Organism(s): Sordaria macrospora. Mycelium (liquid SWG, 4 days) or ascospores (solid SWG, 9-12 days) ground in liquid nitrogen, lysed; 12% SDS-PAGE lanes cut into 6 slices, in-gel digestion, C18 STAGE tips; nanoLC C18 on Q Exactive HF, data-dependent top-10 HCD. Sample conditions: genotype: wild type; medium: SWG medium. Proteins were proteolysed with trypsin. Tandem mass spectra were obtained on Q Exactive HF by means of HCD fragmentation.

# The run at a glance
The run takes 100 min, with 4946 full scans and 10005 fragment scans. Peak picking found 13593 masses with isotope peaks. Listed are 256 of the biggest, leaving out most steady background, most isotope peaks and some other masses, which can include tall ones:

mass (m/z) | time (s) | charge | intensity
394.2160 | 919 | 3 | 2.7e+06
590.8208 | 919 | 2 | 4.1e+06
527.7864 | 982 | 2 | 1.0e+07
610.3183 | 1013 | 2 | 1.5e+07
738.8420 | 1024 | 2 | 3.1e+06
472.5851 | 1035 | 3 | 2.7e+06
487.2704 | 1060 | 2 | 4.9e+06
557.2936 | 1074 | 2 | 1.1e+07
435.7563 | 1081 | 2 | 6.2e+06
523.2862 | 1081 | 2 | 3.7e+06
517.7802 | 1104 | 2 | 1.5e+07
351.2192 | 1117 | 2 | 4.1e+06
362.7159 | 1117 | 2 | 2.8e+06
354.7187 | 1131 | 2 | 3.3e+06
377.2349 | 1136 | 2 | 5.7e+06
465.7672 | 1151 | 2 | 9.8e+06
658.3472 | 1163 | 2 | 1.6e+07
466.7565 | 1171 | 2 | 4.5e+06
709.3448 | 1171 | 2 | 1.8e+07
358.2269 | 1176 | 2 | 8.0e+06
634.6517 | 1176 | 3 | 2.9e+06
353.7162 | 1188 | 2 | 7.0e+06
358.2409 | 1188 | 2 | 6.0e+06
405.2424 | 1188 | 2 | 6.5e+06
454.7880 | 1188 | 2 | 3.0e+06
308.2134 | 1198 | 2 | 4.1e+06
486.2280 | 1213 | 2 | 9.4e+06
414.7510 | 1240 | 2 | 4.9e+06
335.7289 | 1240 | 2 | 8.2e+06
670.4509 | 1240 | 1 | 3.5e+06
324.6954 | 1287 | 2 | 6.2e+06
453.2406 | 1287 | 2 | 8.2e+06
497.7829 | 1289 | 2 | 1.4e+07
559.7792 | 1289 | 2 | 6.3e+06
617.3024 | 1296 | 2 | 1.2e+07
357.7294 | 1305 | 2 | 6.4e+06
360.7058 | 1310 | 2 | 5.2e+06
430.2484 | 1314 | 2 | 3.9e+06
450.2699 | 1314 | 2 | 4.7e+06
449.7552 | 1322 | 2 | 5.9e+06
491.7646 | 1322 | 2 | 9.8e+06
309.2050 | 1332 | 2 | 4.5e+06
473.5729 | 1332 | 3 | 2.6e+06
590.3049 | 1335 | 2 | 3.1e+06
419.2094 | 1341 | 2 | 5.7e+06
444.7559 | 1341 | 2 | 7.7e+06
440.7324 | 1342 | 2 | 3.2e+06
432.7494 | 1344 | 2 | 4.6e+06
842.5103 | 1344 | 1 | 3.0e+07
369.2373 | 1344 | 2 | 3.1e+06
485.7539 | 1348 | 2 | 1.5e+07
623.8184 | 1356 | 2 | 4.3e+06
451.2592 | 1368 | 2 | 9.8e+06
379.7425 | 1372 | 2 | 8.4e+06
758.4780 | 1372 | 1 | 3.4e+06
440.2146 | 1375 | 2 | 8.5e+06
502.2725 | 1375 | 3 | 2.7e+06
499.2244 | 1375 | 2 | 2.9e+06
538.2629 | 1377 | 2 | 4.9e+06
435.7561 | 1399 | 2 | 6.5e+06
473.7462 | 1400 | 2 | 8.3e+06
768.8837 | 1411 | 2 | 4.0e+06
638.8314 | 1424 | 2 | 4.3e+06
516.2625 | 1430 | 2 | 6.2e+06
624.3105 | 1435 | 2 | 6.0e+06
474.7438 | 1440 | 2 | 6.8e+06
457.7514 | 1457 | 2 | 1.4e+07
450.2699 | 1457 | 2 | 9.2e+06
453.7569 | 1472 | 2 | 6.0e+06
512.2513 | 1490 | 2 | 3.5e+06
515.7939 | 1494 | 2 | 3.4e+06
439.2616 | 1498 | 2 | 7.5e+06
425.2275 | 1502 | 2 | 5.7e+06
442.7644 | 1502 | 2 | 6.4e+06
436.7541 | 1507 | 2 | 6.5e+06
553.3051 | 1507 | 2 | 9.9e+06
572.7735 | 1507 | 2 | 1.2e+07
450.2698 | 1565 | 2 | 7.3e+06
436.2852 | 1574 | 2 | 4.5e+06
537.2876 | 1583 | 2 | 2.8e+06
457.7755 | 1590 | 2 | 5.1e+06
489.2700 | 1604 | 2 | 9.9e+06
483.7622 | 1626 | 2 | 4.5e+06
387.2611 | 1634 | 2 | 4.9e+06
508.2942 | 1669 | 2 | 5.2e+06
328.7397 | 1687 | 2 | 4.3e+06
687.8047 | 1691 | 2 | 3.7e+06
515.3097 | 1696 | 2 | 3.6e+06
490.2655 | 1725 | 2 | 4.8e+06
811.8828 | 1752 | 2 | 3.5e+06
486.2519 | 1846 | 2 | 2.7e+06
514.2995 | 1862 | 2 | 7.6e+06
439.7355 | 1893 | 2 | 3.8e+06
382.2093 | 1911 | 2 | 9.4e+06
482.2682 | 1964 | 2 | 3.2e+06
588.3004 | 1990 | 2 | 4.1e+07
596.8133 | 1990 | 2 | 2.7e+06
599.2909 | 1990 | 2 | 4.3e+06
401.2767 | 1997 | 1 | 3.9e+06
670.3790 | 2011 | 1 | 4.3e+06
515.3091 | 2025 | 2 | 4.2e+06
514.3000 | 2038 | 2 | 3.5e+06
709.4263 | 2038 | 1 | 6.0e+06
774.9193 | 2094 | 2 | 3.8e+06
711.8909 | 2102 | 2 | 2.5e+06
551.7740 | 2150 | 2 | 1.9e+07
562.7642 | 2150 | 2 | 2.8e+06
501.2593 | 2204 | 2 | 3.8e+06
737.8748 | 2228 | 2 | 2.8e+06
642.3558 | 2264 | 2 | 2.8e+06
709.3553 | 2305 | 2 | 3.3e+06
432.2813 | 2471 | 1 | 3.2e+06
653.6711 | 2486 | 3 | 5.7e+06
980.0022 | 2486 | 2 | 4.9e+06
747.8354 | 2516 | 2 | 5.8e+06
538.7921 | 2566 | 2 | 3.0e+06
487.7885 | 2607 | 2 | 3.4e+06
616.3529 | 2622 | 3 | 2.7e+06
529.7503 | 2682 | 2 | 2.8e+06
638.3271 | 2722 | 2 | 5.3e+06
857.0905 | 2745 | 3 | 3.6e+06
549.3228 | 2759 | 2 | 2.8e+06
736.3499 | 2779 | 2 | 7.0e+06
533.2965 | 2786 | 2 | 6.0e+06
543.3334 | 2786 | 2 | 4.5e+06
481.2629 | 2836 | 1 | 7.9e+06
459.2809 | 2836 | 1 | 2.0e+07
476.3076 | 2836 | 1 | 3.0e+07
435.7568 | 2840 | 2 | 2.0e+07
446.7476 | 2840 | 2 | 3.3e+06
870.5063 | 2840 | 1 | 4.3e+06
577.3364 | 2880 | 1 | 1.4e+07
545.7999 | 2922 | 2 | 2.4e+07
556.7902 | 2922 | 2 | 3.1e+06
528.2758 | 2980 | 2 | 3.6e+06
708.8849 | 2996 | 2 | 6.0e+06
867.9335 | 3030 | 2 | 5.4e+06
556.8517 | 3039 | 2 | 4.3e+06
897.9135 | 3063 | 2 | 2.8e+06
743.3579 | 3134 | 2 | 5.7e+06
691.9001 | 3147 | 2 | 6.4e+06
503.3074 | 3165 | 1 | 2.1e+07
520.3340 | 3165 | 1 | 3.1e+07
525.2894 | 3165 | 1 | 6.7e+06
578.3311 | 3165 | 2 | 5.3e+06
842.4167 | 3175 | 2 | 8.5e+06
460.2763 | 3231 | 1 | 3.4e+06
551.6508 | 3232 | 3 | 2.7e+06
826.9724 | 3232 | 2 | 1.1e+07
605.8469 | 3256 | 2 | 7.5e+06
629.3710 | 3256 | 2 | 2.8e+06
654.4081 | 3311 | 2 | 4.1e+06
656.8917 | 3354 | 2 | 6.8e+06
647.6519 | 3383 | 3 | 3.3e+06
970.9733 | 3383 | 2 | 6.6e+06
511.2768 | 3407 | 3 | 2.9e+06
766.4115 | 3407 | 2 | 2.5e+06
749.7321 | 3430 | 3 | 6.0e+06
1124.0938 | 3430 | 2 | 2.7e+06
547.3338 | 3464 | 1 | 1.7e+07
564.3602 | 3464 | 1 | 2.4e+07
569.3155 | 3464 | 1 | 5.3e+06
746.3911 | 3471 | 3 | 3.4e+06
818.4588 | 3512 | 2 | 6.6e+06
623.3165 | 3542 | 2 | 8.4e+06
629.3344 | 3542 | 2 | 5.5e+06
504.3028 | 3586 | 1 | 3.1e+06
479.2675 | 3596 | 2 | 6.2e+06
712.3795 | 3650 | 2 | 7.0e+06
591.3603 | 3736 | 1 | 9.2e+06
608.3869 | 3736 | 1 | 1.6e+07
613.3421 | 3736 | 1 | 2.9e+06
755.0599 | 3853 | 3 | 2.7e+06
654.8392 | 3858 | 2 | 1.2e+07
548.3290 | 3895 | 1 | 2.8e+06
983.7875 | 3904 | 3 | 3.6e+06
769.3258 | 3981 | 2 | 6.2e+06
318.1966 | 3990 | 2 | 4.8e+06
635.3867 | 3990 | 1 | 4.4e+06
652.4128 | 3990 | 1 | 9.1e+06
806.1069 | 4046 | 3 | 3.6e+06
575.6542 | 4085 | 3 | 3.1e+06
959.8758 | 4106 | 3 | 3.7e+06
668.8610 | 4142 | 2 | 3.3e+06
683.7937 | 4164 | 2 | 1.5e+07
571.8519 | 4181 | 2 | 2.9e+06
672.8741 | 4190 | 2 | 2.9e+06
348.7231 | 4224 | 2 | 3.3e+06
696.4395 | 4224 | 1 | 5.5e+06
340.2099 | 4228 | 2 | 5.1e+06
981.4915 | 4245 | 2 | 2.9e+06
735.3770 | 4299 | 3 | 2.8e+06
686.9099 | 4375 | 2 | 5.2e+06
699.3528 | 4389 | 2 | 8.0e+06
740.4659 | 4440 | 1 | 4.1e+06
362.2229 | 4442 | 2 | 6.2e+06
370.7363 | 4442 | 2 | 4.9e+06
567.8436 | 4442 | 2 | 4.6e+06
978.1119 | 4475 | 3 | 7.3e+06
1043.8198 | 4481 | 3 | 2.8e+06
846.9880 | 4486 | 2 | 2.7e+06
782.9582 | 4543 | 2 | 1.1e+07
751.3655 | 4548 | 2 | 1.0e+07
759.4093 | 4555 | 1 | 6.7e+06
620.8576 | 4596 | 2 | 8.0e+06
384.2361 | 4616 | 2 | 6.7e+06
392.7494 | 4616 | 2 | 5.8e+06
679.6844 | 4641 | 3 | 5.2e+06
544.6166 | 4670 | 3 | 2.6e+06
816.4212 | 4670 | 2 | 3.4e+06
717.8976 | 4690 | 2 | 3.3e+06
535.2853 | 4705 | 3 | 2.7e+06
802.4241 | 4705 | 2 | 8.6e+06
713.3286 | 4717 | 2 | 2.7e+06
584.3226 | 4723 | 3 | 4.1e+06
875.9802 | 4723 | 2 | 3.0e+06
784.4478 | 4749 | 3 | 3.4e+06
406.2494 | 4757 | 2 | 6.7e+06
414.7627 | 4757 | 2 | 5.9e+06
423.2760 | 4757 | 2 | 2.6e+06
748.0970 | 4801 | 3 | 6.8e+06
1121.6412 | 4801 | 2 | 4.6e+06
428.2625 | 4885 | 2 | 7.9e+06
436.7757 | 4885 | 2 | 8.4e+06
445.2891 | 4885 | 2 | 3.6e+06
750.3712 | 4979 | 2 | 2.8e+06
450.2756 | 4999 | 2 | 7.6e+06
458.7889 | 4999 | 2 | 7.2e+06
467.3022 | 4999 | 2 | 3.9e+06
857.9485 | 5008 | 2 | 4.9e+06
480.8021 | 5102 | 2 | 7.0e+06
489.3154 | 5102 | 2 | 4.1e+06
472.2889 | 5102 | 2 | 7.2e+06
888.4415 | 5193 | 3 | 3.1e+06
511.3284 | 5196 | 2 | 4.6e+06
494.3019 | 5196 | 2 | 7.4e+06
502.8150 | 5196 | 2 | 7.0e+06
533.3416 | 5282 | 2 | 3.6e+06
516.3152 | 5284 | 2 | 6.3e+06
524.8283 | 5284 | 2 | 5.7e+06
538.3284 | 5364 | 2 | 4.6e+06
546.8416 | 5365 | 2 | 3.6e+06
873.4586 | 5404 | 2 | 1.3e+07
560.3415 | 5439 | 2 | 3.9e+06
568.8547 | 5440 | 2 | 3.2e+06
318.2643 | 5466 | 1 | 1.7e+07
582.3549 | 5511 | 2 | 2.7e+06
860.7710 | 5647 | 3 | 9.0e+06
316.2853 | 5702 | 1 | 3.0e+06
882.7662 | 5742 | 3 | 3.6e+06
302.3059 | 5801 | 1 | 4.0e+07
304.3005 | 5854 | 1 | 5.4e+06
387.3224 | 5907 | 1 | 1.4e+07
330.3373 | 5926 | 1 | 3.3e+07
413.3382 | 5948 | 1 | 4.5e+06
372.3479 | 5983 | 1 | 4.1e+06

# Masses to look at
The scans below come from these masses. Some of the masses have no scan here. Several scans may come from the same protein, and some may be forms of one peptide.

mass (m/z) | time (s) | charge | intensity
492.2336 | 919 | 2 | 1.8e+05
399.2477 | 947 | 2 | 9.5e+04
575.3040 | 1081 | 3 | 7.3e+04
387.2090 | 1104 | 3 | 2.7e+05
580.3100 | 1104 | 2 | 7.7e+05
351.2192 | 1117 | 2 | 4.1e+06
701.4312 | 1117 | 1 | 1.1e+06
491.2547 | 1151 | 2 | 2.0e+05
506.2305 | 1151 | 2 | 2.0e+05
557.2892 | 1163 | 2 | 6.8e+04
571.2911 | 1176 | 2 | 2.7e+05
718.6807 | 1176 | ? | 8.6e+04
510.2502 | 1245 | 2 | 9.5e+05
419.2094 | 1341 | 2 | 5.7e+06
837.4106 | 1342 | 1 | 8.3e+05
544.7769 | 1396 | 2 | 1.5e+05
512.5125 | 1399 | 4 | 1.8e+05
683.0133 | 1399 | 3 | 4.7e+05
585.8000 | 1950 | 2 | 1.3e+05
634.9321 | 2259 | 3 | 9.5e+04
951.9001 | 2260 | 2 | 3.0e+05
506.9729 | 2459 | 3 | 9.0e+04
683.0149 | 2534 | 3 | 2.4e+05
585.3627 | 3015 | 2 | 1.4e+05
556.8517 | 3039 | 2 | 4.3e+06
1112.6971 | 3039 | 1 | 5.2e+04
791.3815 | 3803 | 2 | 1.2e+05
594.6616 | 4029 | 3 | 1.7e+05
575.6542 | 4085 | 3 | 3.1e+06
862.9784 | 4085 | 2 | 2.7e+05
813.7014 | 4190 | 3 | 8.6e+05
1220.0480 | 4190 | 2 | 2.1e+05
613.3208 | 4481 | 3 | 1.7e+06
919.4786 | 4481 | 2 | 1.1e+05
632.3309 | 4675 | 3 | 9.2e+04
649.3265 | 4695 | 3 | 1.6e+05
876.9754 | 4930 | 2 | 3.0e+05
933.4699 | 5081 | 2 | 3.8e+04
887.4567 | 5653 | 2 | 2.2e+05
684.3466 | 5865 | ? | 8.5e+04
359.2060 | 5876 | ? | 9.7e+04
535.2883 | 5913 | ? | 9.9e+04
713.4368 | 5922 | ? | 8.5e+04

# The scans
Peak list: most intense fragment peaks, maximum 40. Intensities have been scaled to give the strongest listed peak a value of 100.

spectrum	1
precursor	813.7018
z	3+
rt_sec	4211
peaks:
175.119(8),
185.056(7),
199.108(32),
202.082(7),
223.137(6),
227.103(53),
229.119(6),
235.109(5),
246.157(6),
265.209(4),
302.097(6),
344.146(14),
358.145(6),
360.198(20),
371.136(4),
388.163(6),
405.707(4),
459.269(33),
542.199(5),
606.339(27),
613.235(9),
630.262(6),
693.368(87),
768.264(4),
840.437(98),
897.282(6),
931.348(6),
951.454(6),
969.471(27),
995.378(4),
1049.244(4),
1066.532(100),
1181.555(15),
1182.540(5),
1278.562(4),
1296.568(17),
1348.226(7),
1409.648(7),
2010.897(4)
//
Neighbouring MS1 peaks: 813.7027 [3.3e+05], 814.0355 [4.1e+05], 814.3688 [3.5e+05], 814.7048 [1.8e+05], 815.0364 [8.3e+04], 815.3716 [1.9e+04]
Annotated peaks: y1 175.119, b2-NH3 185.056, int. PE-CO 199.108, b2 202.082, int. PE 227.103, int. EV 229.119, int. FS 235.109, y2 246.157, int. GDE 302.097, int. DEV 344.146, y3 360.198, b3-NH3 371.136, b3 388.163, y4 459.269, b5-NH3 542.199, y5 606.339, b6-NH3 613.235, b6 630.262, y6 693.368, y7 840.437, b9 931.348, y8-H2O 951.454, y8 969.471, y9 1066.532, y10 1181.555, y11-H2O 1278.562, y11 1296.568, y12 1409.648
Leading candidate: SNWGNAGDEVLDDPEFSFVNAR, almost certain

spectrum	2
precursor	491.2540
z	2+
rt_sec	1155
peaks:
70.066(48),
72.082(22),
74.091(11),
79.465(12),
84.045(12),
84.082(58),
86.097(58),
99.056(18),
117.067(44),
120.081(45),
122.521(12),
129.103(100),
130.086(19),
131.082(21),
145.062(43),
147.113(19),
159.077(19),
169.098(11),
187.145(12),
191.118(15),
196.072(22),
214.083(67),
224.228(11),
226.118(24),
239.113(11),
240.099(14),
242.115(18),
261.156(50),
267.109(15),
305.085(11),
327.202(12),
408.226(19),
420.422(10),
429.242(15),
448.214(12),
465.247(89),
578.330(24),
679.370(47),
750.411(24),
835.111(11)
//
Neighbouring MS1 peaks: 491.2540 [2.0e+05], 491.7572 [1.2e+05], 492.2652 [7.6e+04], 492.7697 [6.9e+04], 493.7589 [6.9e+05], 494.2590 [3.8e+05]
Annotated peaks: immonium K-NH3 84.082, immonium L/I 86.097, a2 117.067, immonium F 120.081, y1-H2O 129.103, y1-NH3 130.086, int. SA-CO 131.082, b2 145.062, y1 147.113, int. SA 159.077, b3-H2O 214.083, y2 261.156, y3 408.226, y4-NH3 448.214, y4 465.247, y5 578.330, y6 679.370, y7 750.411
Leading candidate: GSSATLGFNK, almost certain

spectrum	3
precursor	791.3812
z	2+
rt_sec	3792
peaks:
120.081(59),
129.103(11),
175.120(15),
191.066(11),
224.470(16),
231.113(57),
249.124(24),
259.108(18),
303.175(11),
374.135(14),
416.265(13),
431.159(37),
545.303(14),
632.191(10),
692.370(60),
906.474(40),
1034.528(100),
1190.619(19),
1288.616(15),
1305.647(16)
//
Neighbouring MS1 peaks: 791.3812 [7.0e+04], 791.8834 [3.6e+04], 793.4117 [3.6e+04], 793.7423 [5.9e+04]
Annotated peaks: immonium F 120.081, y1 175.120, a2 249.124, b2-H2O 259.108, y2 303.175, b3-H2O 374.135, y3 416.265, b4-H2O 431.159, y4 545.303, y5 692.370, y7 906.474, y8 1034.528, y10 1190.619, y11-NH3 1288.616, y11 1305.647
Leading candidate: EFDGVQDVFELQR, almost certain

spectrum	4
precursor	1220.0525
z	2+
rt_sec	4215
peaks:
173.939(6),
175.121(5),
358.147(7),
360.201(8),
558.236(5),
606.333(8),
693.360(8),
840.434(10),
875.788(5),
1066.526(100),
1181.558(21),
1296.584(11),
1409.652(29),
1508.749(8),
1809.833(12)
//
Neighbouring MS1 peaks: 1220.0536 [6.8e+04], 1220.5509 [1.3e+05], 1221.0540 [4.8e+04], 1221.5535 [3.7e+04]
Same neutral mass as scan 1, in a different charge state and at about the same time. Recurring here: scan 1's y3, y5, y6, y7, y9, y10, y11 and y12.
Annotated peaks: y1 175.121, y3 360.201, y5 606.333, y6 693.360, y7 840.434, y9 1066.526, y10 1181.558, y11 1296.584, y12 1409.652, y13 1508.749, y16 1809.833
Leading candidate: SNWGNAGDEVLDDPEFSFVNAR, almost certain

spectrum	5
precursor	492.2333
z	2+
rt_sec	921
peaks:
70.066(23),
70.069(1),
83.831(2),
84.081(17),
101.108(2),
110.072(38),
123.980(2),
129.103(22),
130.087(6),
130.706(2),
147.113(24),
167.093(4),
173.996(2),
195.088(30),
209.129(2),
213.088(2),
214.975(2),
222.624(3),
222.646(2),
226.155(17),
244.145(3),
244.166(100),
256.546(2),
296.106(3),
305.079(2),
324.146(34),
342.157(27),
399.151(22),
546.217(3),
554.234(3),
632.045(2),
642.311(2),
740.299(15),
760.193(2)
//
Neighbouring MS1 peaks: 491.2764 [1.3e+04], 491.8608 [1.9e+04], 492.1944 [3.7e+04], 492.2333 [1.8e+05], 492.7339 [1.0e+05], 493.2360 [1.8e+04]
Annotated peaks: immonium P 70.066, immonium K-NH3 84.081, immonium K 101.108, immonium H 110.072, y1-H2O 129.103, y1-NH3 130.087, y1 147.113, a2 167.093, b2 195.088, int. PD 213.088, y2-H2O 226.155, y2 244.166, b3-H2O 324.146, b3 342.157, int. PDAD 399.151, b5 554.234, y6 642.311, b7 740.299
Leading candidate: HGFPDADPK, almost certain

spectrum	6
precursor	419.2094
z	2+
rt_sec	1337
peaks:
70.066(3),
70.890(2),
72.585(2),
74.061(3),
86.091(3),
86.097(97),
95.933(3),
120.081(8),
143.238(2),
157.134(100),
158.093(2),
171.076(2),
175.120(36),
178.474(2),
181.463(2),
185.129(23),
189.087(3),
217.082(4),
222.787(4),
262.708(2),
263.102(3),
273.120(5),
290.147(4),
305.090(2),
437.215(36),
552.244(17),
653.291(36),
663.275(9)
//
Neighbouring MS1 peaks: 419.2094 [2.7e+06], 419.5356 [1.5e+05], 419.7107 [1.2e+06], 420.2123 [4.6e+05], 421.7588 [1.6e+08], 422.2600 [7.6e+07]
Annotated peaks: immonium T 74.061, immonium L/I 86.097, immonium F 120.081, a2 157.134, y1-NH3 158.093, y1 175.120, b2 185.129, int. TD-CO 189.087, int. TD 217.082, int. DF 263.102, y2-NH3 273.120, y2 290.147, y3 437.215, y4 552.244, y5 653.291
Leading candidate: ALTDFDR, almost certain

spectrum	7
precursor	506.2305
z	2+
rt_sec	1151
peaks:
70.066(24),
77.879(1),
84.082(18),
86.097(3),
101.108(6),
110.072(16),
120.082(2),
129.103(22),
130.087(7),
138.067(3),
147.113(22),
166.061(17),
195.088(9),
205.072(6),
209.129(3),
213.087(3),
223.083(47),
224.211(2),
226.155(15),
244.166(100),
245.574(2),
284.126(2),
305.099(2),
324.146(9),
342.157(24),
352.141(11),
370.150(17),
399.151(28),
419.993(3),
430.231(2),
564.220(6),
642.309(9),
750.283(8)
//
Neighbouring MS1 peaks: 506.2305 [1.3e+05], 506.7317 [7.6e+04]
Against scan 5, this peptide measures about 27.99 Da heavier. Shared peaks include scan 5's y1, y2 and y6. Shifted by that mass: that scan's b2 to 223.083, b3 to 370.150.
Annotated peaks: immonium P 70.066, immonium K-NH3 84.082, immonium K 101.108, immonium H 110.072, immonium F 120.082, y1-H2O 129.103, y1-NH3 130.087, a1 138.067, y1 147.113, b1 166.061, a2 195.088, b2-H2O 205.072, int. PD 213.087, b2 223.083, y2-H2O 226.155, y2 244.166, int. PDA 284.126, a3 342.157, b3-H2O 352.141, b3 370.150, int. PDAD 399.151, y4 430.231, b5-H2O 564.220, y6 642.309, b7-H2O 750.283
Leading candidate: [+27.9949]-HGFPDADPK, highly likely

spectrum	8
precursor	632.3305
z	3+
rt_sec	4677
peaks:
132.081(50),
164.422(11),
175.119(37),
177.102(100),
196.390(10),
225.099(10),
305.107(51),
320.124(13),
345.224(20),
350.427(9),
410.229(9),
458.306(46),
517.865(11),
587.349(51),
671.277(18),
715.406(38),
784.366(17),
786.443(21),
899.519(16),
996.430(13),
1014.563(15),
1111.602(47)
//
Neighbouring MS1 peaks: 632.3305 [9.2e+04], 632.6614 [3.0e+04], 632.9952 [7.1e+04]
Annotated peaks: y1 175.119, a1 177.102, b2 320.124, y3 345.224, y4 458.306, y5 587.349, b5 671.277, y6 715.406, b6 784.366, y7 786.443, y8 899.519, b8 996.430, y9 1014.563, y10 1111.602
Leading candidate: [+57.0215]-FDVDHLPDLAQELGIR, about even; FD[+57.0215]VDHLPDLAQELGIR, less likely
The doubt is over which residue is modified.

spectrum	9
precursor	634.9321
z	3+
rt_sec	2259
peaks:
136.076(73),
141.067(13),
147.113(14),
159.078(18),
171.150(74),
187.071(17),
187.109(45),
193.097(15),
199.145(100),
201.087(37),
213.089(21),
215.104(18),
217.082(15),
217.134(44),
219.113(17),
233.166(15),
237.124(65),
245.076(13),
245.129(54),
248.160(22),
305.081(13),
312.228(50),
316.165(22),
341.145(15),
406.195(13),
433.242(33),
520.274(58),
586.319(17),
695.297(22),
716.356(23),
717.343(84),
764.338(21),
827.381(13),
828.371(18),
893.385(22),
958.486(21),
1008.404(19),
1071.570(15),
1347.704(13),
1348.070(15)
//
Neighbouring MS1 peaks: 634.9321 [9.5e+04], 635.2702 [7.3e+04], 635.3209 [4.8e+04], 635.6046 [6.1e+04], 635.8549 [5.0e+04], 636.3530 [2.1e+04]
Annotated peaks: immonium Y 136.076, y1 147.113, a2 237.124, y2 248.160, int. PFA 316.165, y4 433.242, y5 520.274, b6 695.297, y7 764.338, y8 893.385, y9 1008.404
Leading candidate: TYDPFAEADEEDSGQTK, highly likely

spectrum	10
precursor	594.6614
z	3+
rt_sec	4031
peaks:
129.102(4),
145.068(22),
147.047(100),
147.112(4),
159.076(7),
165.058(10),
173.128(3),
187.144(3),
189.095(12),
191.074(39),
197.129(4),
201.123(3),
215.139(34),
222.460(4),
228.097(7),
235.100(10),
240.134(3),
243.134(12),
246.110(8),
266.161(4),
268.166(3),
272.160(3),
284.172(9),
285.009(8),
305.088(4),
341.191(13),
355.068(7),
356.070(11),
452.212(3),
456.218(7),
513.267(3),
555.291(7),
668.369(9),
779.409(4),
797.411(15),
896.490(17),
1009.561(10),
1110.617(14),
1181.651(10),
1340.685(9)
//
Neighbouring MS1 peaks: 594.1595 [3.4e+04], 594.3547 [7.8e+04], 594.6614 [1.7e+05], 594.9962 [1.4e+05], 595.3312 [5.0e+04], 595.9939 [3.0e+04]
Annotated peaks: y1-H2O 129.102, y1 147.112, a2 215.139, int. TGS-H2O 228.097, b2 243.134, int. TGS 246.110, y2-H2O 266.161, int. SLA 272.160, y2 284.172, y3 456.218, y4 555.291, y5 668.369, y6-H2O 779.409, y6 797.411, y7 896.490, y8 1009.561, y9 1110.617, y10 1181.651
Leading candidate: LETGSLATIVEIVD[+57.0215]HK, about even; LETGSLATIVEIVDH[+57.0215]K, less likely
The doubt is over which residue is modified.

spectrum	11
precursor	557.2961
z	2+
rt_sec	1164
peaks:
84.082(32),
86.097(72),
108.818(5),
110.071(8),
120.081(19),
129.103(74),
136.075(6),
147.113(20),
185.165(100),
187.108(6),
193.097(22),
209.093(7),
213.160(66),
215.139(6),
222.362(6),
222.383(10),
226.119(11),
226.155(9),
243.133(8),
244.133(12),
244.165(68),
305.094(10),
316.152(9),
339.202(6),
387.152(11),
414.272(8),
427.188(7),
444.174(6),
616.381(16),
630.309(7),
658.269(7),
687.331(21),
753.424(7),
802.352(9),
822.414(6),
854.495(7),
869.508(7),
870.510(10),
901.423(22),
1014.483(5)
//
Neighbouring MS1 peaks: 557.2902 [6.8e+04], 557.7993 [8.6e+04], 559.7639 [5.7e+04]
Annotated peaks: immonium K-NH3 84.082, immonium L/I 86.097, y1-H2O 129.103, y1 147.113, a2 185.165, b2 213.160, y2-H2O 226.155, y2 244.165, int. PSSD 387.152, y6 630.309, y7 687.331, y8 802.352, y9 901.423
Leading candidate: VLVDGPSSDPK, almost certain

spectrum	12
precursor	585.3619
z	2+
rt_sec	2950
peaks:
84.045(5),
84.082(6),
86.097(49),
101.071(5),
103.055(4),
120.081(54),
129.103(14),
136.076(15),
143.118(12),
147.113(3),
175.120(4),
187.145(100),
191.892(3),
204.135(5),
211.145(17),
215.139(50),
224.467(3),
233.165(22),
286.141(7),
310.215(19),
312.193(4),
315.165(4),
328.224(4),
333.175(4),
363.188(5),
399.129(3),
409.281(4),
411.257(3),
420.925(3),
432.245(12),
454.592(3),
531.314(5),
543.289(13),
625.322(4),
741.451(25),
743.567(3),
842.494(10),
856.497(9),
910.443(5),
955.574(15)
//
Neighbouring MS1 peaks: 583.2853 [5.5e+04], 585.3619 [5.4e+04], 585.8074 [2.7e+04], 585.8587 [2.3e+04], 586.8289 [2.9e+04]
Annotated peaks: immonium K-NH3 84.082, immonium L/I 86.097, y1-H2O 129.103, y1 147.113, a2 187.145, int. PL 211.145, b2 215.139, int. VE[+57.0215] 286.141, b3-H2O 310.215, int. LTP 312.193, y2-H2O 315.165, b3 328.224, y2 333.175, int. PLVV 409.281, b4-H2O 411.257, y3 432.245, y4 531.314, y6 741.451, y7 842.494, y8 955.574
Leading candidate: TLLTPLVVE[+57.0215]K, more likely than not

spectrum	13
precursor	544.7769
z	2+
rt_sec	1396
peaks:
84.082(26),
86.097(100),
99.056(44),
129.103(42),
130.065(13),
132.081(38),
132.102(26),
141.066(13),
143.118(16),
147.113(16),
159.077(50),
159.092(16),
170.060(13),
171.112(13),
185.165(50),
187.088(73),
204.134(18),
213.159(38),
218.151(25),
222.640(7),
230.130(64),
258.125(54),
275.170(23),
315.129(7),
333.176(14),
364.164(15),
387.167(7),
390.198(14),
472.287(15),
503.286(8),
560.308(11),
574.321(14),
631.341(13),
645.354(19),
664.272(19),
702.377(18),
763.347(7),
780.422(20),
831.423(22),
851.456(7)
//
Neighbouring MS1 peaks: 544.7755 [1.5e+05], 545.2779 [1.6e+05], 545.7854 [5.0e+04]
Annotated peaks: immonium K-NH3 84.082, immonium L/I 86.097, y1-H2O 129.103, y1 147.113, immonium W 159.092, y2 218.151, a2 230.130, b2 258.125, b3 387.167, y3 390.198, y4 503.286, y5 560.308, y6 631.341, y7 702.377, y8 831.423
Leading candidate: AWEAAGID[+57.0215]AK, more likely than not

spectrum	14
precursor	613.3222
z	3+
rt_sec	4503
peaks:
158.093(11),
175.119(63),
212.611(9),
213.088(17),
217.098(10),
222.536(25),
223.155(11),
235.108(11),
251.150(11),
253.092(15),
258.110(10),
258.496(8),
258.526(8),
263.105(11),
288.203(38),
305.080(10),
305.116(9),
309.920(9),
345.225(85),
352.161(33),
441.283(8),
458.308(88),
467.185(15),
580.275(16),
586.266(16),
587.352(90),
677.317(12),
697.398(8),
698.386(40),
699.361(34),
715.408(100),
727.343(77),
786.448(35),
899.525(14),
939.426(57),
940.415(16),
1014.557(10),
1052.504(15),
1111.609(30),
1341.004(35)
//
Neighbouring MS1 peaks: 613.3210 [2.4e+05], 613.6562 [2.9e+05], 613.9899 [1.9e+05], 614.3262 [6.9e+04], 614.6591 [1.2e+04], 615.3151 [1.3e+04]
Annotated peaks: y1-NH3 158.093, y1 175.119, int. PD 213.088, int. HL-CO 223.155, a2 235.108, int. HL 251.150, int. DH 253.092, int. QE 258.110, b2 263.105, y2 288.203, y3 345.225, int. VDH 352.161, y4-NH3 441.283, y4 458.308, y5 587.352, y6-H2O 697.398, y6-NH3 698.386, y6 715.408, b6 727.343, y7 786.448, y8 899.525, b8 939.426, y9 1014.557, b9 1052.504, y10 1111.609
Leading candidate: FDVDHLPDLAQELGIR, almost certain

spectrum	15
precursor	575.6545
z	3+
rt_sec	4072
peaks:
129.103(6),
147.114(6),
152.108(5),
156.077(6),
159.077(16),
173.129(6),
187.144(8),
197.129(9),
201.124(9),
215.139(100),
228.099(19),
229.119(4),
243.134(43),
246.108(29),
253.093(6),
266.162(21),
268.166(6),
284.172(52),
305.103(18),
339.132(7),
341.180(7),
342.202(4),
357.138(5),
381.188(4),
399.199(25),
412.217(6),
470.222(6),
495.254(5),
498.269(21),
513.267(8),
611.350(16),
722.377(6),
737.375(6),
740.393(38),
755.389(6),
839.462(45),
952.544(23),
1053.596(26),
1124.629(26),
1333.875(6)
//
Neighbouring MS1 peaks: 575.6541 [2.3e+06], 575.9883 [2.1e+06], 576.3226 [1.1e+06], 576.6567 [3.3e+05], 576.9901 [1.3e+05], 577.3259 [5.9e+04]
Annotated peaks: y1-H2O 129.103, y1 147.114, int. TG 159.077, int. SL-CO 173.129, int. SL 201.124, a2 215.139, int. TGS-H2O 228.099, int. VE 229.119, b2 243.134, int. TGS 246.108, int. DH 253.093, y2-H2O 266.162, y2 284.172, int. IVE 342.202, y3-H2O 381.188, y3 399.199, b5-H2O 470.222, y4 498.269, y5 611.350, y6-H2O 722.377, y6 740.393, b8-H2O 755.389, y7 839.462, y8 952.544, y9 1053.596, y10 1124.629
Leading candidate: LETGSLATIVEIVDHK, almost certain

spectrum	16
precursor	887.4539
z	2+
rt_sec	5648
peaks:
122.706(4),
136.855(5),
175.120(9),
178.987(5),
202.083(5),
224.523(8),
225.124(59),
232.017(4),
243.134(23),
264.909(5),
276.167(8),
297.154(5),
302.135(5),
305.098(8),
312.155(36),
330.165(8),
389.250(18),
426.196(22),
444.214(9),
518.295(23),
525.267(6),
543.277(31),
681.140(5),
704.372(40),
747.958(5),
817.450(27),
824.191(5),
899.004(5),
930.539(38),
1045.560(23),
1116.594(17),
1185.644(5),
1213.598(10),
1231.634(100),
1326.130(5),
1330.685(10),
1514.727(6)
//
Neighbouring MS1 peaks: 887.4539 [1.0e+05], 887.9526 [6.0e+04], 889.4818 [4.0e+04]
Annotated peaks: nothing assigned
Leading candidate: no confident match

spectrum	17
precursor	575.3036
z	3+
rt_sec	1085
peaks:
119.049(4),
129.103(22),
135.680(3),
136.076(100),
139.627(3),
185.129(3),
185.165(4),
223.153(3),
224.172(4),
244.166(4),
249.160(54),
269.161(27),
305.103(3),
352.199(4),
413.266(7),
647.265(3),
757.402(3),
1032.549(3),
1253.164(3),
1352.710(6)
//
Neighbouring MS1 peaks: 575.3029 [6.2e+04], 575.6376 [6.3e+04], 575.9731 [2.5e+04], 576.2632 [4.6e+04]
Annotated peaks: nothing assigned
Leading candidate: unknown

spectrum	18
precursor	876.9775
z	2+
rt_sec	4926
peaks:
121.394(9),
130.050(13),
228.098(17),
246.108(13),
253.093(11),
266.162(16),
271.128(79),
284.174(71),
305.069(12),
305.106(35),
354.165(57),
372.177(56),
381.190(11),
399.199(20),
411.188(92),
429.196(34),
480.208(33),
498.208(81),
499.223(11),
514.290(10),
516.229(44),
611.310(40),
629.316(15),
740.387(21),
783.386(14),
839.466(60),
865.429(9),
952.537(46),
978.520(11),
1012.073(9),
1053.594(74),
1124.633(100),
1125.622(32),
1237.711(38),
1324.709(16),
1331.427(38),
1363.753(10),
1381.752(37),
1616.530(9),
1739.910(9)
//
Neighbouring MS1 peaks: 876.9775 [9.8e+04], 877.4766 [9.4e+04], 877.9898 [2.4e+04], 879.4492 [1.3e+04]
Relative to scan 15, the neutral mass is about 28.00 Da heavier. The peaks in common include scan 15's y2, y3, y6, y7, y8, y9 and y10. Moved by the same mass: that scan's b2 to 271.128.
Annotated peaks: int. TGS-H2O 228.098, int. TGS 246.108, int. DH 253.093, y2-H2O 266.162, b2 271.128, y2 284.174, b3-H2O 354.165, b3 372.177, y3-H2O 381.190, y3 399.199, b4-H2O 411.188, b4 429.196, b5 516.229, b6-H2O 611.310, b6 629.316, y6 740.387, b8-H2O 783.386, y7 839.466, y8 952.537, y9 1053.594, y10 1124.633, y11 1237.711, y13-H2O 1363.753, y13 1381.752
Leading candidate: [+27.9949]-LETGSLATIVEIVDHK, highly likely

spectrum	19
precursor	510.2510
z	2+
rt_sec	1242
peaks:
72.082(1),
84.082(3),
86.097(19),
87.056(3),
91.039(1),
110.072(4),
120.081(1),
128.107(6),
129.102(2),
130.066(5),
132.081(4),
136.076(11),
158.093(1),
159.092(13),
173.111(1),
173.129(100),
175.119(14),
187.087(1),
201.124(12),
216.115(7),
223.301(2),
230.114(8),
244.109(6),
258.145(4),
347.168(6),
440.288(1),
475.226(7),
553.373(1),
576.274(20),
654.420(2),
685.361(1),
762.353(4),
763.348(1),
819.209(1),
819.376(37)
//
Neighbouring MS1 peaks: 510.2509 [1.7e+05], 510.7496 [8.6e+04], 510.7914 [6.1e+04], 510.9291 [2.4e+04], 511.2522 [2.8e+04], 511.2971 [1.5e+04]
Annotated peaks: immonium L/I 86.097, y1-NH3 158.093, immonium W 159.092, a2 173.129, y1 175.119, b2 201.124, int. GW-CO 216.115, int. TQ 230.114, int. GW 244.109, b3 258.145, y3 347.168, y4 475.226, y5 576.274, y6 762.353, y7 819.376
Leading candidate: SIGWTQGDR, almost certain

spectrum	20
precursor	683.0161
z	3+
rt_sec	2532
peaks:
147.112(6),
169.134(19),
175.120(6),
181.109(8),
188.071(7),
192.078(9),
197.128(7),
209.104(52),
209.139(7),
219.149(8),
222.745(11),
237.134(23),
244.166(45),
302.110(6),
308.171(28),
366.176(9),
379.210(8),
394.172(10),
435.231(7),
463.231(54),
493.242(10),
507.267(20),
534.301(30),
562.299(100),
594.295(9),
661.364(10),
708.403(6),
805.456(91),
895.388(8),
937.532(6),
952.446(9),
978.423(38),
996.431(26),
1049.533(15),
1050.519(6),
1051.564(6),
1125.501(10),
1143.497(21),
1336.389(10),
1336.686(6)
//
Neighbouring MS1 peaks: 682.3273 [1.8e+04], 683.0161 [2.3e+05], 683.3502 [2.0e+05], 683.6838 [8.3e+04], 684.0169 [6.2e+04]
Annotated peaks: y1 147.112, int. VP-CO 169.134, a2 181.109, int. VP 197.128, b2 209.104, int. HV-CO 209.139, int. HV 237.134, y2 244.166, b3 308.171, int. VEH 366.176, b4 379.210, int. PVEH 463.231, b5 507.267, int. PVEHV 562.299, b6 594.295, y6 708.403, y7 805.456, b9 895.388, b10-H2O 978.423, b10 996.431, b11-H2O 1125.501, b11 1143.497
Leading candidate: AHVAQSEDGTFVPVEHVPK, almost certain

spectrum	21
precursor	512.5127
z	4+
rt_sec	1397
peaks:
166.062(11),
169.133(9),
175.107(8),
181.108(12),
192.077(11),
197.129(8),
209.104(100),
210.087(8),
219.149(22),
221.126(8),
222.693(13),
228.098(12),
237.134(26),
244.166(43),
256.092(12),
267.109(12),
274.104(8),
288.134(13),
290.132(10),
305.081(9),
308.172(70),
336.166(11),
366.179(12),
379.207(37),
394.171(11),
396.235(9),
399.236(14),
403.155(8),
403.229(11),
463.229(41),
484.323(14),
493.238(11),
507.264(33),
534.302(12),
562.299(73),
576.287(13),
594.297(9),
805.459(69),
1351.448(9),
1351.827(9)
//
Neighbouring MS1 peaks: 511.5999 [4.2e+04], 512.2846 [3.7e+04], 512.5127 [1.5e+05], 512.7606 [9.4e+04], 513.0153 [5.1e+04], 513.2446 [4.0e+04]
Same neutral mass as scan 20, at another charge, but 19 min earlier. The peaks in common include that scan's b2, b3, b4, b5, b6, y2 and y7.
Annotated peaks: int. VP-CO 169.133, a2 181.108, int. VP 197.129, b2 209.104, int. HV 237.134, y2 244.166, int. DGT-H2O 256.092, int. EH 267.109, int. DGT 274.104, b3 308.172, int. VEH 366.179, b4 379.207, y7²⁺ 403.229, int. PVEH 463.229, b5 507.264, int. PVEHV 562.299, b6-H2O 576.287, b6 594.297, y7 805.459
Leading candidate: AHVAQSEDGTFVPVEHVPK, highly likely

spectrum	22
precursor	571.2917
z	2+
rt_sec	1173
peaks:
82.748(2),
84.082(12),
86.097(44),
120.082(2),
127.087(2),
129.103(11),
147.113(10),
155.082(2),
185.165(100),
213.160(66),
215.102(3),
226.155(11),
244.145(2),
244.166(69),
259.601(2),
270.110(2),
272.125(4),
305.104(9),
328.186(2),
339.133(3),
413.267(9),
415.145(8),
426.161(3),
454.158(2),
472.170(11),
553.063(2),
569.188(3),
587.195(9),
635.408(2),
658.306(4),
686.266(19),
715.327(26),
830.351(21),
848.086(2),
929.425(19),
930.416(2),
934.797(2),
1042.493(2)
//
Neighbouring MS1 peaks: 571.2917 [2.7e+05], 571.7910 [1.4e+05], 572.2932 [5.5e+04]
Annotated peaks: immonium K-NH3 84.082, immonium L/I 86.097, int. GP-CO 127.087, y1-H2O 129.103, y1 147.113, int. GP 155.082, a2 185.165, b2 213.160, int. VD 215.102, y2-H2O 226.155, y2 244.166, int. DGP 270.110, y5-H2O²⁺ 272.125, int. LVD 328.186, int. PSS[+27.9949]D 415.145, y6 658.306, y7 715.327, y8 830.351, y9 929.425
Leading candidate: VLVDGPSS[+27.9949]DPK, about even; VLVDGPS[+27.9949]SDPK, about even
The doubt is over which residue is modified.

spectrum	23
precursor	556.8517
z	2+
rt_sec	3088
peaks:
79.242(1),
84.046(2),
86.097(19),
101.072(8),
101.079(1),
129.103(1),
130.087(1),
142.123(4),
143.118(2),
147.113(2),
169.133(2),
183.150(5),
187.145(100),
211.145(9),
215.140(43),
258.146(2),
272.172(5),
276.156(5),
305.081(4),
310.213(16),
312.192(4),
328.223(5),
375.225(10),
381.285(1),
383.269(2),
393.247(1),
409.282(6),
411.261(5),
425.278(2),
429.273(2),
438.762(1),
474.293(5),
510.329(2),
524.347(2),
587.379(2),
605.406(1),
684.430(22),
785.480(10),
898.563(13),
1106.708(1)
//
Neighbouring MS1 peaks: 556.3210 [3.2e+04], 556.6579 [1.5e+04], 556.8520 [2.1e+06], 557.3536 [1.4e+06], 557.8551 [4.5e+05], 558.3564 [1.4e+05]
Annotated peaks: immonium E-H2O 84.046, immonium L/I 86.097, y1-H2O 129.103, y1-NH3 130.087, y1 147.113, int. PL-CO 183.150, a2 187.145, int. PL 211.145, b2 215.140, y2-H2O 258.146, y2 276.156, b3-H2O 310.213, int. LTP 312.192, b3 328.223, y3 375.225, y7²⁺ 393.247, int. PLVV 409.282, b4-H2O 411.261, int. LLTP 425.278, b4 429.273, y4 474.293, y5 587.379, y6 684.430, y7 785.480, y8 898.563
Leading candidate: TLLTPLVVEK, almost certain

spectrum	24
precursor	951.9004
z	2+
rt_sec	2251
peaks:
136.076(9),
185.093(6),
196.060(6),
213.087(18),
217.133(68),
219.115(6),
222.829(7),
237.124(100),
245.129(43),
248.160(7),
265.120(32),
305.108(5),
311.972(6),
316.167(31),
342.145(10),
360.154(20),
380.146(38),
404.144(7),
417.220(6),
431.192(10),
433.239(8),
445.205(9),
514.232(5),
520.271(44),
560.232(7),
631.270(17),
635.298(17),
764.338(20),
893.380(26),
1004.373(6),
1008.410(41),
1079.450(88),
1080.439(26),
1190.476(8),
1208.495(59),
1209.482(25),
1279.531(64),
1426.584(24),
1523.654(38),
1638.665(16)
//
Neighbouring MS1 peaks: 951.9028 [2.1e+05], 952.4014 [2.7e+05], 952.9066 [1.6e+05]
Same neutral mass as scan 9, in a different charge state and at about the same time. Shared peaks include that scan's y2, y4, y5, y7, y8 and y9.
Annotated peaks: immonium Y 136.076, int. DP-CO 185.093, int. DP 213.087, int. PF-CO 217.133, a2 237.124, int. PF 245.129, y2 248.160, b2 265.120, int. PFA 316.167, int. DPF 360.154, b3 380.146, int. DPFA 431.192, y4 433.239, int. PFAE 445.205, y5 520.271, y12-H2O²⁺ 631.270, y6 635.298, y7 764.338, y8 893.380, y9 1008.410, y10 1079.450, y11-H2O 1190.476, y11 1208.495, y12 1279.531, y13 1426.584, y14 1523.654, y15 1638.665
Leading candidate: TYDPFAEADEEDSGQTK, almost certain

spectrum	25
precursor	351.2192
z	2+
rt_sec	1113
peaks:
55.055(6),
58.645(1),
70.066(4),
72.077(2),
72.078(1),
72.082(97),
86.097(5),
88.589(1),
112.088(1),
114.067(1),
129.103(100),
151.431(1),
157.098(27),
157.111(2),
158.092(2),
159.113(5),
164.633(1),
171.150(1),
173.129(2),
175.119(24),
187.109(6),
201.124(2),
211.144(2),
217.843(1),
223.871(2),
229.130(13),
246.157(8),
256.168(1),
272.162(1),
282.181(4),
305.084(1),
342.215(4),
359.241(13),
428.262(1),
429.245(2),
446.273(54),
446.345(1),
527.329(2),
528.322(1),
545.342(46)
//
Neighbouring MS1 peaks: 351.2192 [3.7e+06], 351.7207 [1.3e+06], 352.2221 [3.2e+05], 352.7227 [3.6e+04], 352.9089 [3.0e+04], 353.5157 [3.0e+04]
Annotated peaks: immonium V 72.082, immonium L/I 86.097, immonium R-NH3 112.088, a2 129.103, b2 157.098, y1-NH3 158.092, int. VS-CO 159.113, int. SL-CO 173.129, y1 175.119, int. VS 187.109, int. SL 201.124, y2-NH3 229.130, y2 246.157, b3 256.168, int. SLA 272.162, precursor-H2O²⁺ 342.215, y3 359.241, y4-H2O 428.262, y4-NH3 429.245, y4 446.273, y5-H2O 527.329, y5 545.342
Leading candidate: GVVSLAR, almost certain

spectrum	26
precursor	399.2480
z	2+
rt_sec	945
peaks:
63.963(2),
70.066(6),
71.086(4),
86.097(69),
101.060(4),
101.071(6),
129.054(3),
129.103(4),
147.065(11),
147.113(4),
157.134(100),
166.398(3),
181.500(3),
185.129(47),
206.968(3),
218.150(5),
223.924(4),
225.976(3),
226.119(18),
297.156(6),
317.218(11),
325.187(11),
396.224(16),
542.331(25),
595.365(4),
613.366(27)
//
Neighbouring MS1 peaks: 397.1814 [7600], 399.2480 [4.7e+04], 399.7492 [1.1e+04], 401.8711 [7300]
Annotated peaks: immonium P 70.066, immonium L/I 86.097, immonium Q 101.071, y1-H2O 129.103, y1 147.113, a2 157.134, b2 185.129, y2 218.150, int. PQ 226.119, int. APQ 297.156, y3 317.218, int. PQV 325.187, int. APQV 396.224, y5 542.331, y6 613.366
Leading candidate: AIAPQVAK, almost certain

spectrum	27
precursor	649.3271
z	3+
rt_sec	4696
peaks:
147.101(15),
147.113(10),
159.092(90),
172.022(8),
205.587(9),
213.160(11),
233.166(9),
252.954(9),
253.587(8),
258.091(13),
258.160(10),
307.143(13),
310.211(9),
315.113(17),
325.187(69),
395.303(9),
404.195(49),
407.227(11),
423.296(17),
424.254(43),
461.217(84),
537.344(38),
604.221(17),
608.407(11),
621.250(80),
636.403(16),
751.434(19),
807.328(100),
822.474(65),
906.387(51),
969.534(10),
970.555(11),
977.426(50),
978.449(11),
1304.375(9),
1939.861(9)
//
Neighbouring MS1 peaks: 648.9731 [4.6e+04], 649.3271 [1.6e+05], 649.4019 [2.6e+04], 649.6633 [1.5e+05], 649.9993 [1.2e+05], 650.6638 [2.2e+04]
Annotated peaks: y1 147.113, immonium W 159.092, int. IV 213.160, int. PC[+57.0215] 258.091, y2 307.143, int. PIV 310.211, int. C[+57.0215]GP 315.113, b3 325.187, y3 404.195, b4-NH3 407.227, int. PIVI 423.296, b4 424.254, y4 461.217, b5 537.344, y5-NH3 604.221, y5 621.250, b6 636.403, b7 751.434, y6 807.328, b8 822.474, y7 906.387, b9 969.534, y8 977.426
Leading candidate: NPIVIVDAFAVWC[+57.0215]GPC[+57.0215]K, almost certain

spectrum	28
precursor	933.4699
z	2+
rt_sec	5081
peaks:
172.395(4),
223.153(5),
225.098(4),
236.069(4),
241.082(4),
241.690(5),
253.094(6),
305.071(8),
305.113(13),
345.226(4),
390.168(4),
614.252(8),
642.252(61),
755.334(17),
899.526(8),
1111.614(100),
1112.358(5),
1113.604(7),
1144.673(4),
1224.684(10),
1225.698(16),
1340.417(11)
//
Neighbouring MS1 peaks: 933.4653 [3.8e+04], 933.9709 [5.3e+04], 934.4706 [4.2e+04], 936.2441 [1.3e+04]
Annotated peaks: int. DH-CO 225.098, int. DH 253.094, y3 345.226, b3 390.168, a5 614.252, b5 642.252, b6 755.334, y8 899.526, y10 1111.614, y11 1224.684
Leading candidate: [+27.9949]-FDVDHLPDLAQELGIR, about even

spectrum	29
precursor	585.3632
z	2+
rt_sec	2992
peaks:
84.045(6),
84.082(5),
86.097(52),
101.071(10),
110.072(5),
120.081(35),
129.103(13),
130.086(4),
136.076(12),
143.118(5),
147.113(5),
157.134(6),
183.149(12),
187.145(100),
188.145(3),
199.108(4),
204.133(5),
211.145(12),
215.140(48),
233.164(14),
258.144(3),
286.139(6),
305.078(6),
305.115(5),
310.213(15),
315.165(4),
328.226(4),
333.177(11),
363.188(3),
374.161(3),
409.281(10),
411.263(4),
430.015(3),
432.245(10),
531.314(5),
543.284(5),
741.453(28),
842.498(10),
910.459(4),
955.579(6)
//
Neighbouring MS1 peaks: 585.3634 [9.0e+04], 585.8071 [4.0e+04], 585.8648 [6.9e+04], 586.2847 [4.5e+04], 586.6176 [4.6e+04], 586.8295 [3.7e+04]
Against scan 23, the neutral mass is about 57.02 Da heavier. Shared peaks include that scan's b2, b3 and y1. Shifted by that mass: that scan's y2 to 333.177, y3 to 432.245, y4 to 531.314, y6 to 741.453, y7 to 842.498.
Annotated peaks: immonium K-NH3 84.082, immonium L/I 86.097, y1-H2O 129.103, y1-NH3 130.086, y1 147.113, int. PL-CO 183.149, a2 187.145, int. TP 199.108, int. PL 211.145, b2 215.140, int. VE[+57.0215]-CO 258.144, int. VE[+57.0215] 286.139, b3-H2O 310.213, y2-H2O 315.165, b3 328.226, y2 333.177, int. PLVV 409.281, b4-H2O 411.263, y3 432.245, y4 531.314, y6 741.453, y7 842.498, y8 955.579
Leading candidate: TLLTPLVVE[+57.0215]K, more likely than not

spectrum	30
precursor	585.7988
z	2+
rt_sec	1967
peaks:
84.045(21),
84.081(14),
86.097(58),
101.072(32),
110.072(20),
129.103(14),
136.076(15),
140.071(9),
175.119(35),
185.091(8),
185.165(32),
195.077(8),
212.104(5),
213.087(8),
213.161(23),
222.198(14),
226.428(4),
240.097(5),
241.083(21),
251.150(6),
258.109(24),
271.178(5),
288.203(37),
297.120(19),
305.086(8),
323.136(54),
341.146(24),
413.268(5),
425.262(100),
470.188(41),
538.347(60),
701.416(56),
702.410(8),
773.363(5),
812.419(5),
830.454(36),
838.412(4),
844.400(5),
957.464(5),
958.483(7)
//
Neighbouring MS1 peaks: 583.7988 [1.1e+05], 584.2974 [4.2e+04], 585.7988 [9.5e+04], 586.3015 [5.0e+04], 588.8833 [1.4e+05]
Annotated peaks: a1 84.045, immonium L/I 86.097, immonium Q 101.072, immonium H 110.072, immonium Y 136.076, y1 175.119, a2 185.091, b2-H2O 195.077, b2 213.087, int. QE-H2O 240.097, int. IH 251.150, int. QE 258.109, y2-NH3 271.178, y2 288.203, b3-H2O 323.136, b3 341.146, y3 425.262, b4 470.188, y4 538.347, y5 701.416, y6 830.454
Leading candidate: [-17.0265]-QTQEYIHIR, almost certain

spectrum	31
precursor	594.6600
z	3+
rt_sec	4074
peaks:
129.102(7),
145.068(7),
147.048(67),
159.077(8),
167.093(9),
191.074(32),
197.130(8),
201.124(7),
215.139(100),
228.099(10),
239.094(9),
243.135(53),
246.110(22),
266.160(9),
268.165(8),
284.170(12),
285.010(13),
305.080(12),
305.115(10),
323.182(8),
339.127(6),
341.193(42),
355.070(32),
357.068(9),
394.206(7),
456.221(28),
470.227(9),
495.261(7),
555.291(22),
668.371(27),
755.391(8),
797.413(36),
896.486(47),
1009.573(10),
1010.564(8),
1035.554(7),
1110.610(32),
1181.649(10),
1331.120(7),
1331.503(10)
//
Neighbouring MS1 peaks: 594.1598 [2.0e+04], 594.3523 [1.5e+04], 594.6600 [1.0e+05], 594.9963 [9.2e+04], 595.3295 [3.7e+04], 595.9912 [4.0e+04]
Compared with scan 15, this peptide measures about 57.02 Da heavier. Shared peaks include that scan's b2. Moved by the same mass: that scan's y2 to 341.193, y3 to 456.221, y4 to 555.291, y5 to 668.371, y6 to 797.413.
Annotated peaks: y1-H2O 129.102, int. TG 159.077, int. SL 201.124, a2 215.139, int. TGS-H2O 228.099, b2 243.135, int. TGS 246.110, y2-H2O 323.182, y2 341.193, y3 456.221, b5-H2O 470.227, y4 555.291, y5 668.371, b8-H2O 755.391, y6 797.413, y7 896.486, y8 1009.573, y9 1110.610, y10 1181.649
Leading candidate: LETGSLATIVEIVDH[+57.0215]K, more likely than not; LETGSLATIVEIVD[+57.0215]HK, less likely
The doubt is over which residue is modified.

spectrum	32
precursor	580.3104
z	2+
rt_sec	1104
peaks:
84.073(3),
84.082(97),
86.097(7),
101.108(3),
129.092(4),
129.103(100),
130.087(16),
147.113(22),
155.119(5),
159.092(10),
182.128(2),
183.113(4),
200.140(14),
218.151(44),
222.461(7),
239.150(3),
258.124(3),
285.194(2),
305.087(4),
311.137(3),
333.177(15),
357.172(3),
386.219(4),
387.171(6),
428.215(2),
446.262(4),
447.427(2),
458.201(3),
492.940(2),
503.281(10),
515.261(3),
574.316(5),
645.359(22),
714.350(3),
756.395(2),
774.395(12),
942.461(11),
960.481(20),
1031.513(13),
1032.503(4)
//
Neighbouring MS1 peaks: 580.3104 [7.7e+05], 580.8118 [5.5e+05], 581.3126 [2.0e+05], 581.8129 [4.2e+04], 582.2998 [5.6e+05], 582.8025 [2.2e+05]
Annotated peaks: immonium K-NH3 84.082, immonium L/I 86.097, a1 101.108, y1-H2O 129.103, y1-NH3 130.087, y1 147.113, immonium W 159.092, b2-H2O 182.128, b2-NH3 183.113, b2 200.140, y2 218.151, int. AW 258.124, y3 333.177, b3 386.219, y4 446.262, int. AWEA 458.201, y5 503.281, b4 515.261, y6 574.316, y7 645.359, b7 714.350, y8-H2O 756.395, y8 774.395, b9 942.461, y9 960.481, y10 1031.513
Leading candidate: KAWEAAGIDAK, almost certain

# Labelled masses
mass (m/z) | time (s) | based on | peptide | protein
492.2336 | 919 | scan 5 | HGFPDADPK | Hyaluronan/mRNA-binding protein domain-containing protein (A0A8S8ZAA4)
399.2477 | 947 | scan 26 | AIAPQVAK | Thioredoxin domain-containing protein (A0A8S8ZNI7)
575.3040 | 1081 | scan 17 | unlabelled | -
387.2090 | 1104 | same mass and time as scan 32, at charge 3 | KAWEAAGIDAK | Large ribosomal subunit protein eL14 domain-containing protein (A0A8S8ZUU2)
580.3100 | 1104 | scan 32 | KAWEAAGIDAK | Large ribosomal subunit protein eL14 domain-containing protein (A0A8S8ZUU2)
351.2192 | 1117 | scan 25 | GVVSLAR | Large ribosomal subunit protein eL14 domain-containing protein (A0A8S8ZUU2)
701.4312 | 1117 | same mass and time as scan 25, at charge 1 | GVVSLAR | Large ribosomal subunit protein eL14 domain-containing protein (A0A8S8ZUU2)
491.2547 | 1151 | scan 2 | GSSATLGFNK | HPt domain-containing protein (A0A8S8ZMH7)
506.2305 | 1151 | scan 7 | [+27.9949]-HGFPDADPK | Hyaluronan/mRNA-binding protein domain-containing protein (A0A8S8ZAA4)
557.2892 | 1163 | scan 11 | VLVDGPSSDPK | Large ribosomal subunit protein eL14 domain-containing protein (A0A8S8ZUU2)
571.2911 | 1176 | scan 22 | VLVDGPSS[+27.9949]DPK (site uncertain) | Large ribosomal subunit protein eL14 domain-containing protein (A0A8S8ZUU2)
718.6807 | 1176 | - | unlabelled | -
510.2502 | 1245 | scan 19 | SIGWTQGDR | Thioredoxin peroxidase (A0A8S8ZX63)
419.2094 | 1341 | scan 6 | ALTDFDR | Large ribosomal subunit protein eL14 domain-containing protein (A0A8S8ZUU2)
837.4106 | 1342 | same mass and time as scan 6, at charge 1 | ALTDFDR | Large ribosomal subunit protein eL14 domain-containing protein (A0A8S8ZUU2)
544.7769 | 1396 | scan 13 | AWEAAGID[+57.0215]AK (uncertain) | Large ribosomal subunit protein eL14 domain-containing protein (A0A8S8ZUU2), if the peptide is right
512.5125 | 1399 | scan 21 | AHVAQSEDGTFVPVEHVPK | Hyaluronan/mRNA-binding protein domain-containing protein (A0A8S8ZAA4)
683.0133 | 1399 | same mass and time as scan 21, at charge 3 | AHVAQSEDGTFVPVEHVPK | Hyaluronan/mRNA-binding protein domain-containing protein (A0A8S8ZAA4)
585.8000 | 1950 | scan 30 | [-17.0265]-QTQEYIHIR | SUI1 domain-containing protein (A0A8S8ZEB6)
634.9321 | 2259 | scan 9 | TYDPFAEADEEDSGQTK | SUI1 domain-containing protein (A0A8S8ZEB6)
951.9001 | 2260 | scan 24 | TYDPFAEADEEDSGQTK | SUI1 domain-containing protein (A0A8S8ZEB6)
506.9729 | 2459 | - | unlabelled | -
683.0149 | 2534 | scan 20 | AHVAQSEDGTFVPVEHVPK | Hyaluronan/mRNA-binding protein domain-containing protein (A0A8S8ZAA4)
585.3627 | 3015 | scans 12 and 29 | TLLTPLVVE[+57.0215]K (uncertain) | Large ribosomal subunit protein eL14 domain-containing protein (A0A8S8ZUU2), if the peptide is right
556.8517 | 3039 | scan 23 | TLLTPLVVEK | Large ribosomal subunit protein eL14 domain-containing protein (A0A8S8ZUU2)
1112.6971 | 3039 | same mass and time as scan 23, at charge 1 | TLLTPLVVEK | Large ribosomal subunit protein eL14 domain-containing protein (A0A8S8ZUU2)
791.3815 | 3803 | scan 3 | EFDGVQDVFELQR | Cytochrome c oxidase subunit 6, mitochondrial (A0A8S8ZNE6)
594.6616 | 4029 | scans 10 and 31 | LETGSLATIVEIVDH[+57.0215]K (uncertain) | Large ribosomal subunit protein eL14 domain-containing protein (A0A8S8ZUU2), if the peptide is right
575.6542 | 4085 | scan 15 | LETGSLATIVEIVDHK | Large ribosomal subunit protein eL14 domain-containing protein (A0A8S8ZUU2)
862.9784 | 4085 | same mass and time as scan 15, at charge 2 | LETGSLATIVEIVDHK | Large ribosomal subunit protein eL14 domain-containing protein (A0A8S8ZUU2)
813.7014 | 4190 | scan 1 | SNWGNAGDEVLDDPEFSFVNAR | Hyaluronan/mRNA-binding protein domain-containing protein (A0A8S8ZAA4)
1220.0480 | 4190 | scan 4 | SNWGNAGDEVLDDPEFSFVNAR | Hyaluronan/mRNA-binding protein domain-containing protein (A0A8S8ZAA4)
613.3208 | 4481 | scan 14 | FDVDHLPDLAQELGIR | Thioredoxin domain-containing protein (A0A8S8ZNI7)
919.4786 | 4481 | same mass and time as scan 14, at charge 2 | FDVDHLPDLAQELGIR | Thioredoxin domain-containing protein (A0A8S8ZNI7)
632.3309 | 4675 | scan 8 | [+57.0215]-FDVDHLPDLAQELGIR (only a guess) | Thioredoxin domain-containing protein (A0A8S8ZNI7), if the peptide is right
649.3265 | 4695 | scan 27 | NPIVIVDAFAVWC[+57.0215]GPC[+57.0215]K | Thioredoxin domain-containing protein (A0A8S8ZNI7)
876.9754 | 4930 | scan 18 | [+27.9949]-LETGSLATIVEIVDHK | Large ribosomal subunit protein eL14 domain-containing protein (A0A8S8ZUU2)
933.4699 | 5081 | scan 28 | [+27.9949]-FDVDHLPDLAQELGIR (only a guess) | Thioredoxin domain-containing protein (A0A8S8ZNI7), if the peptide is right
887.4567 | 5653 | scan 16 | unlabelled | -
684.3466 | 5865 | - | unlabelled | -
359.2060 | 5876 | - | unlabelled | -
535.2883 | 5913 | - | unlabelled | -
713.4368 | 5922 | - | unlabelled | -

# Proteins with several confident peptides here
- Scans 1, 4, 5, 7, 20 and 21: 3 peptides of Hyaluronan/mRNA-binding protein domain-containing protein (SMACR_05573, A0A8S8ZAA4). These scans cover residues 11-29, 34-42 and 52-73 of its 137 residues.
- Scans 6, 11, 15, 18, 22, 23, 25 and 32: 6 peptides of Large ribosomal subunit protein eL14 domain-containing protein (SMACR_01319, A0A8S8ZUU2). These scans cover residues 22-37, 39-49, 55-71, 83-93 and 111-117 of its 142 residues. Scans 10, 12, 13, 29 and 31 may belong here too.
- Scans 9, 24 and 30: 2 peptides of SUI1 domain-containing protein (SMACR_05425, A0A8S8ZEB6). These scans cover residues 118-143 of its 227 residues.
- Scans 14, 26 and 27: 3 peptides of Thioredoxin domain-containing protein (SMACR_04684, A0A8S8ZNI7). These scans cover residues 56-80 and 96-111 of its 145 residues. Scans 8 and 28 may belong here too.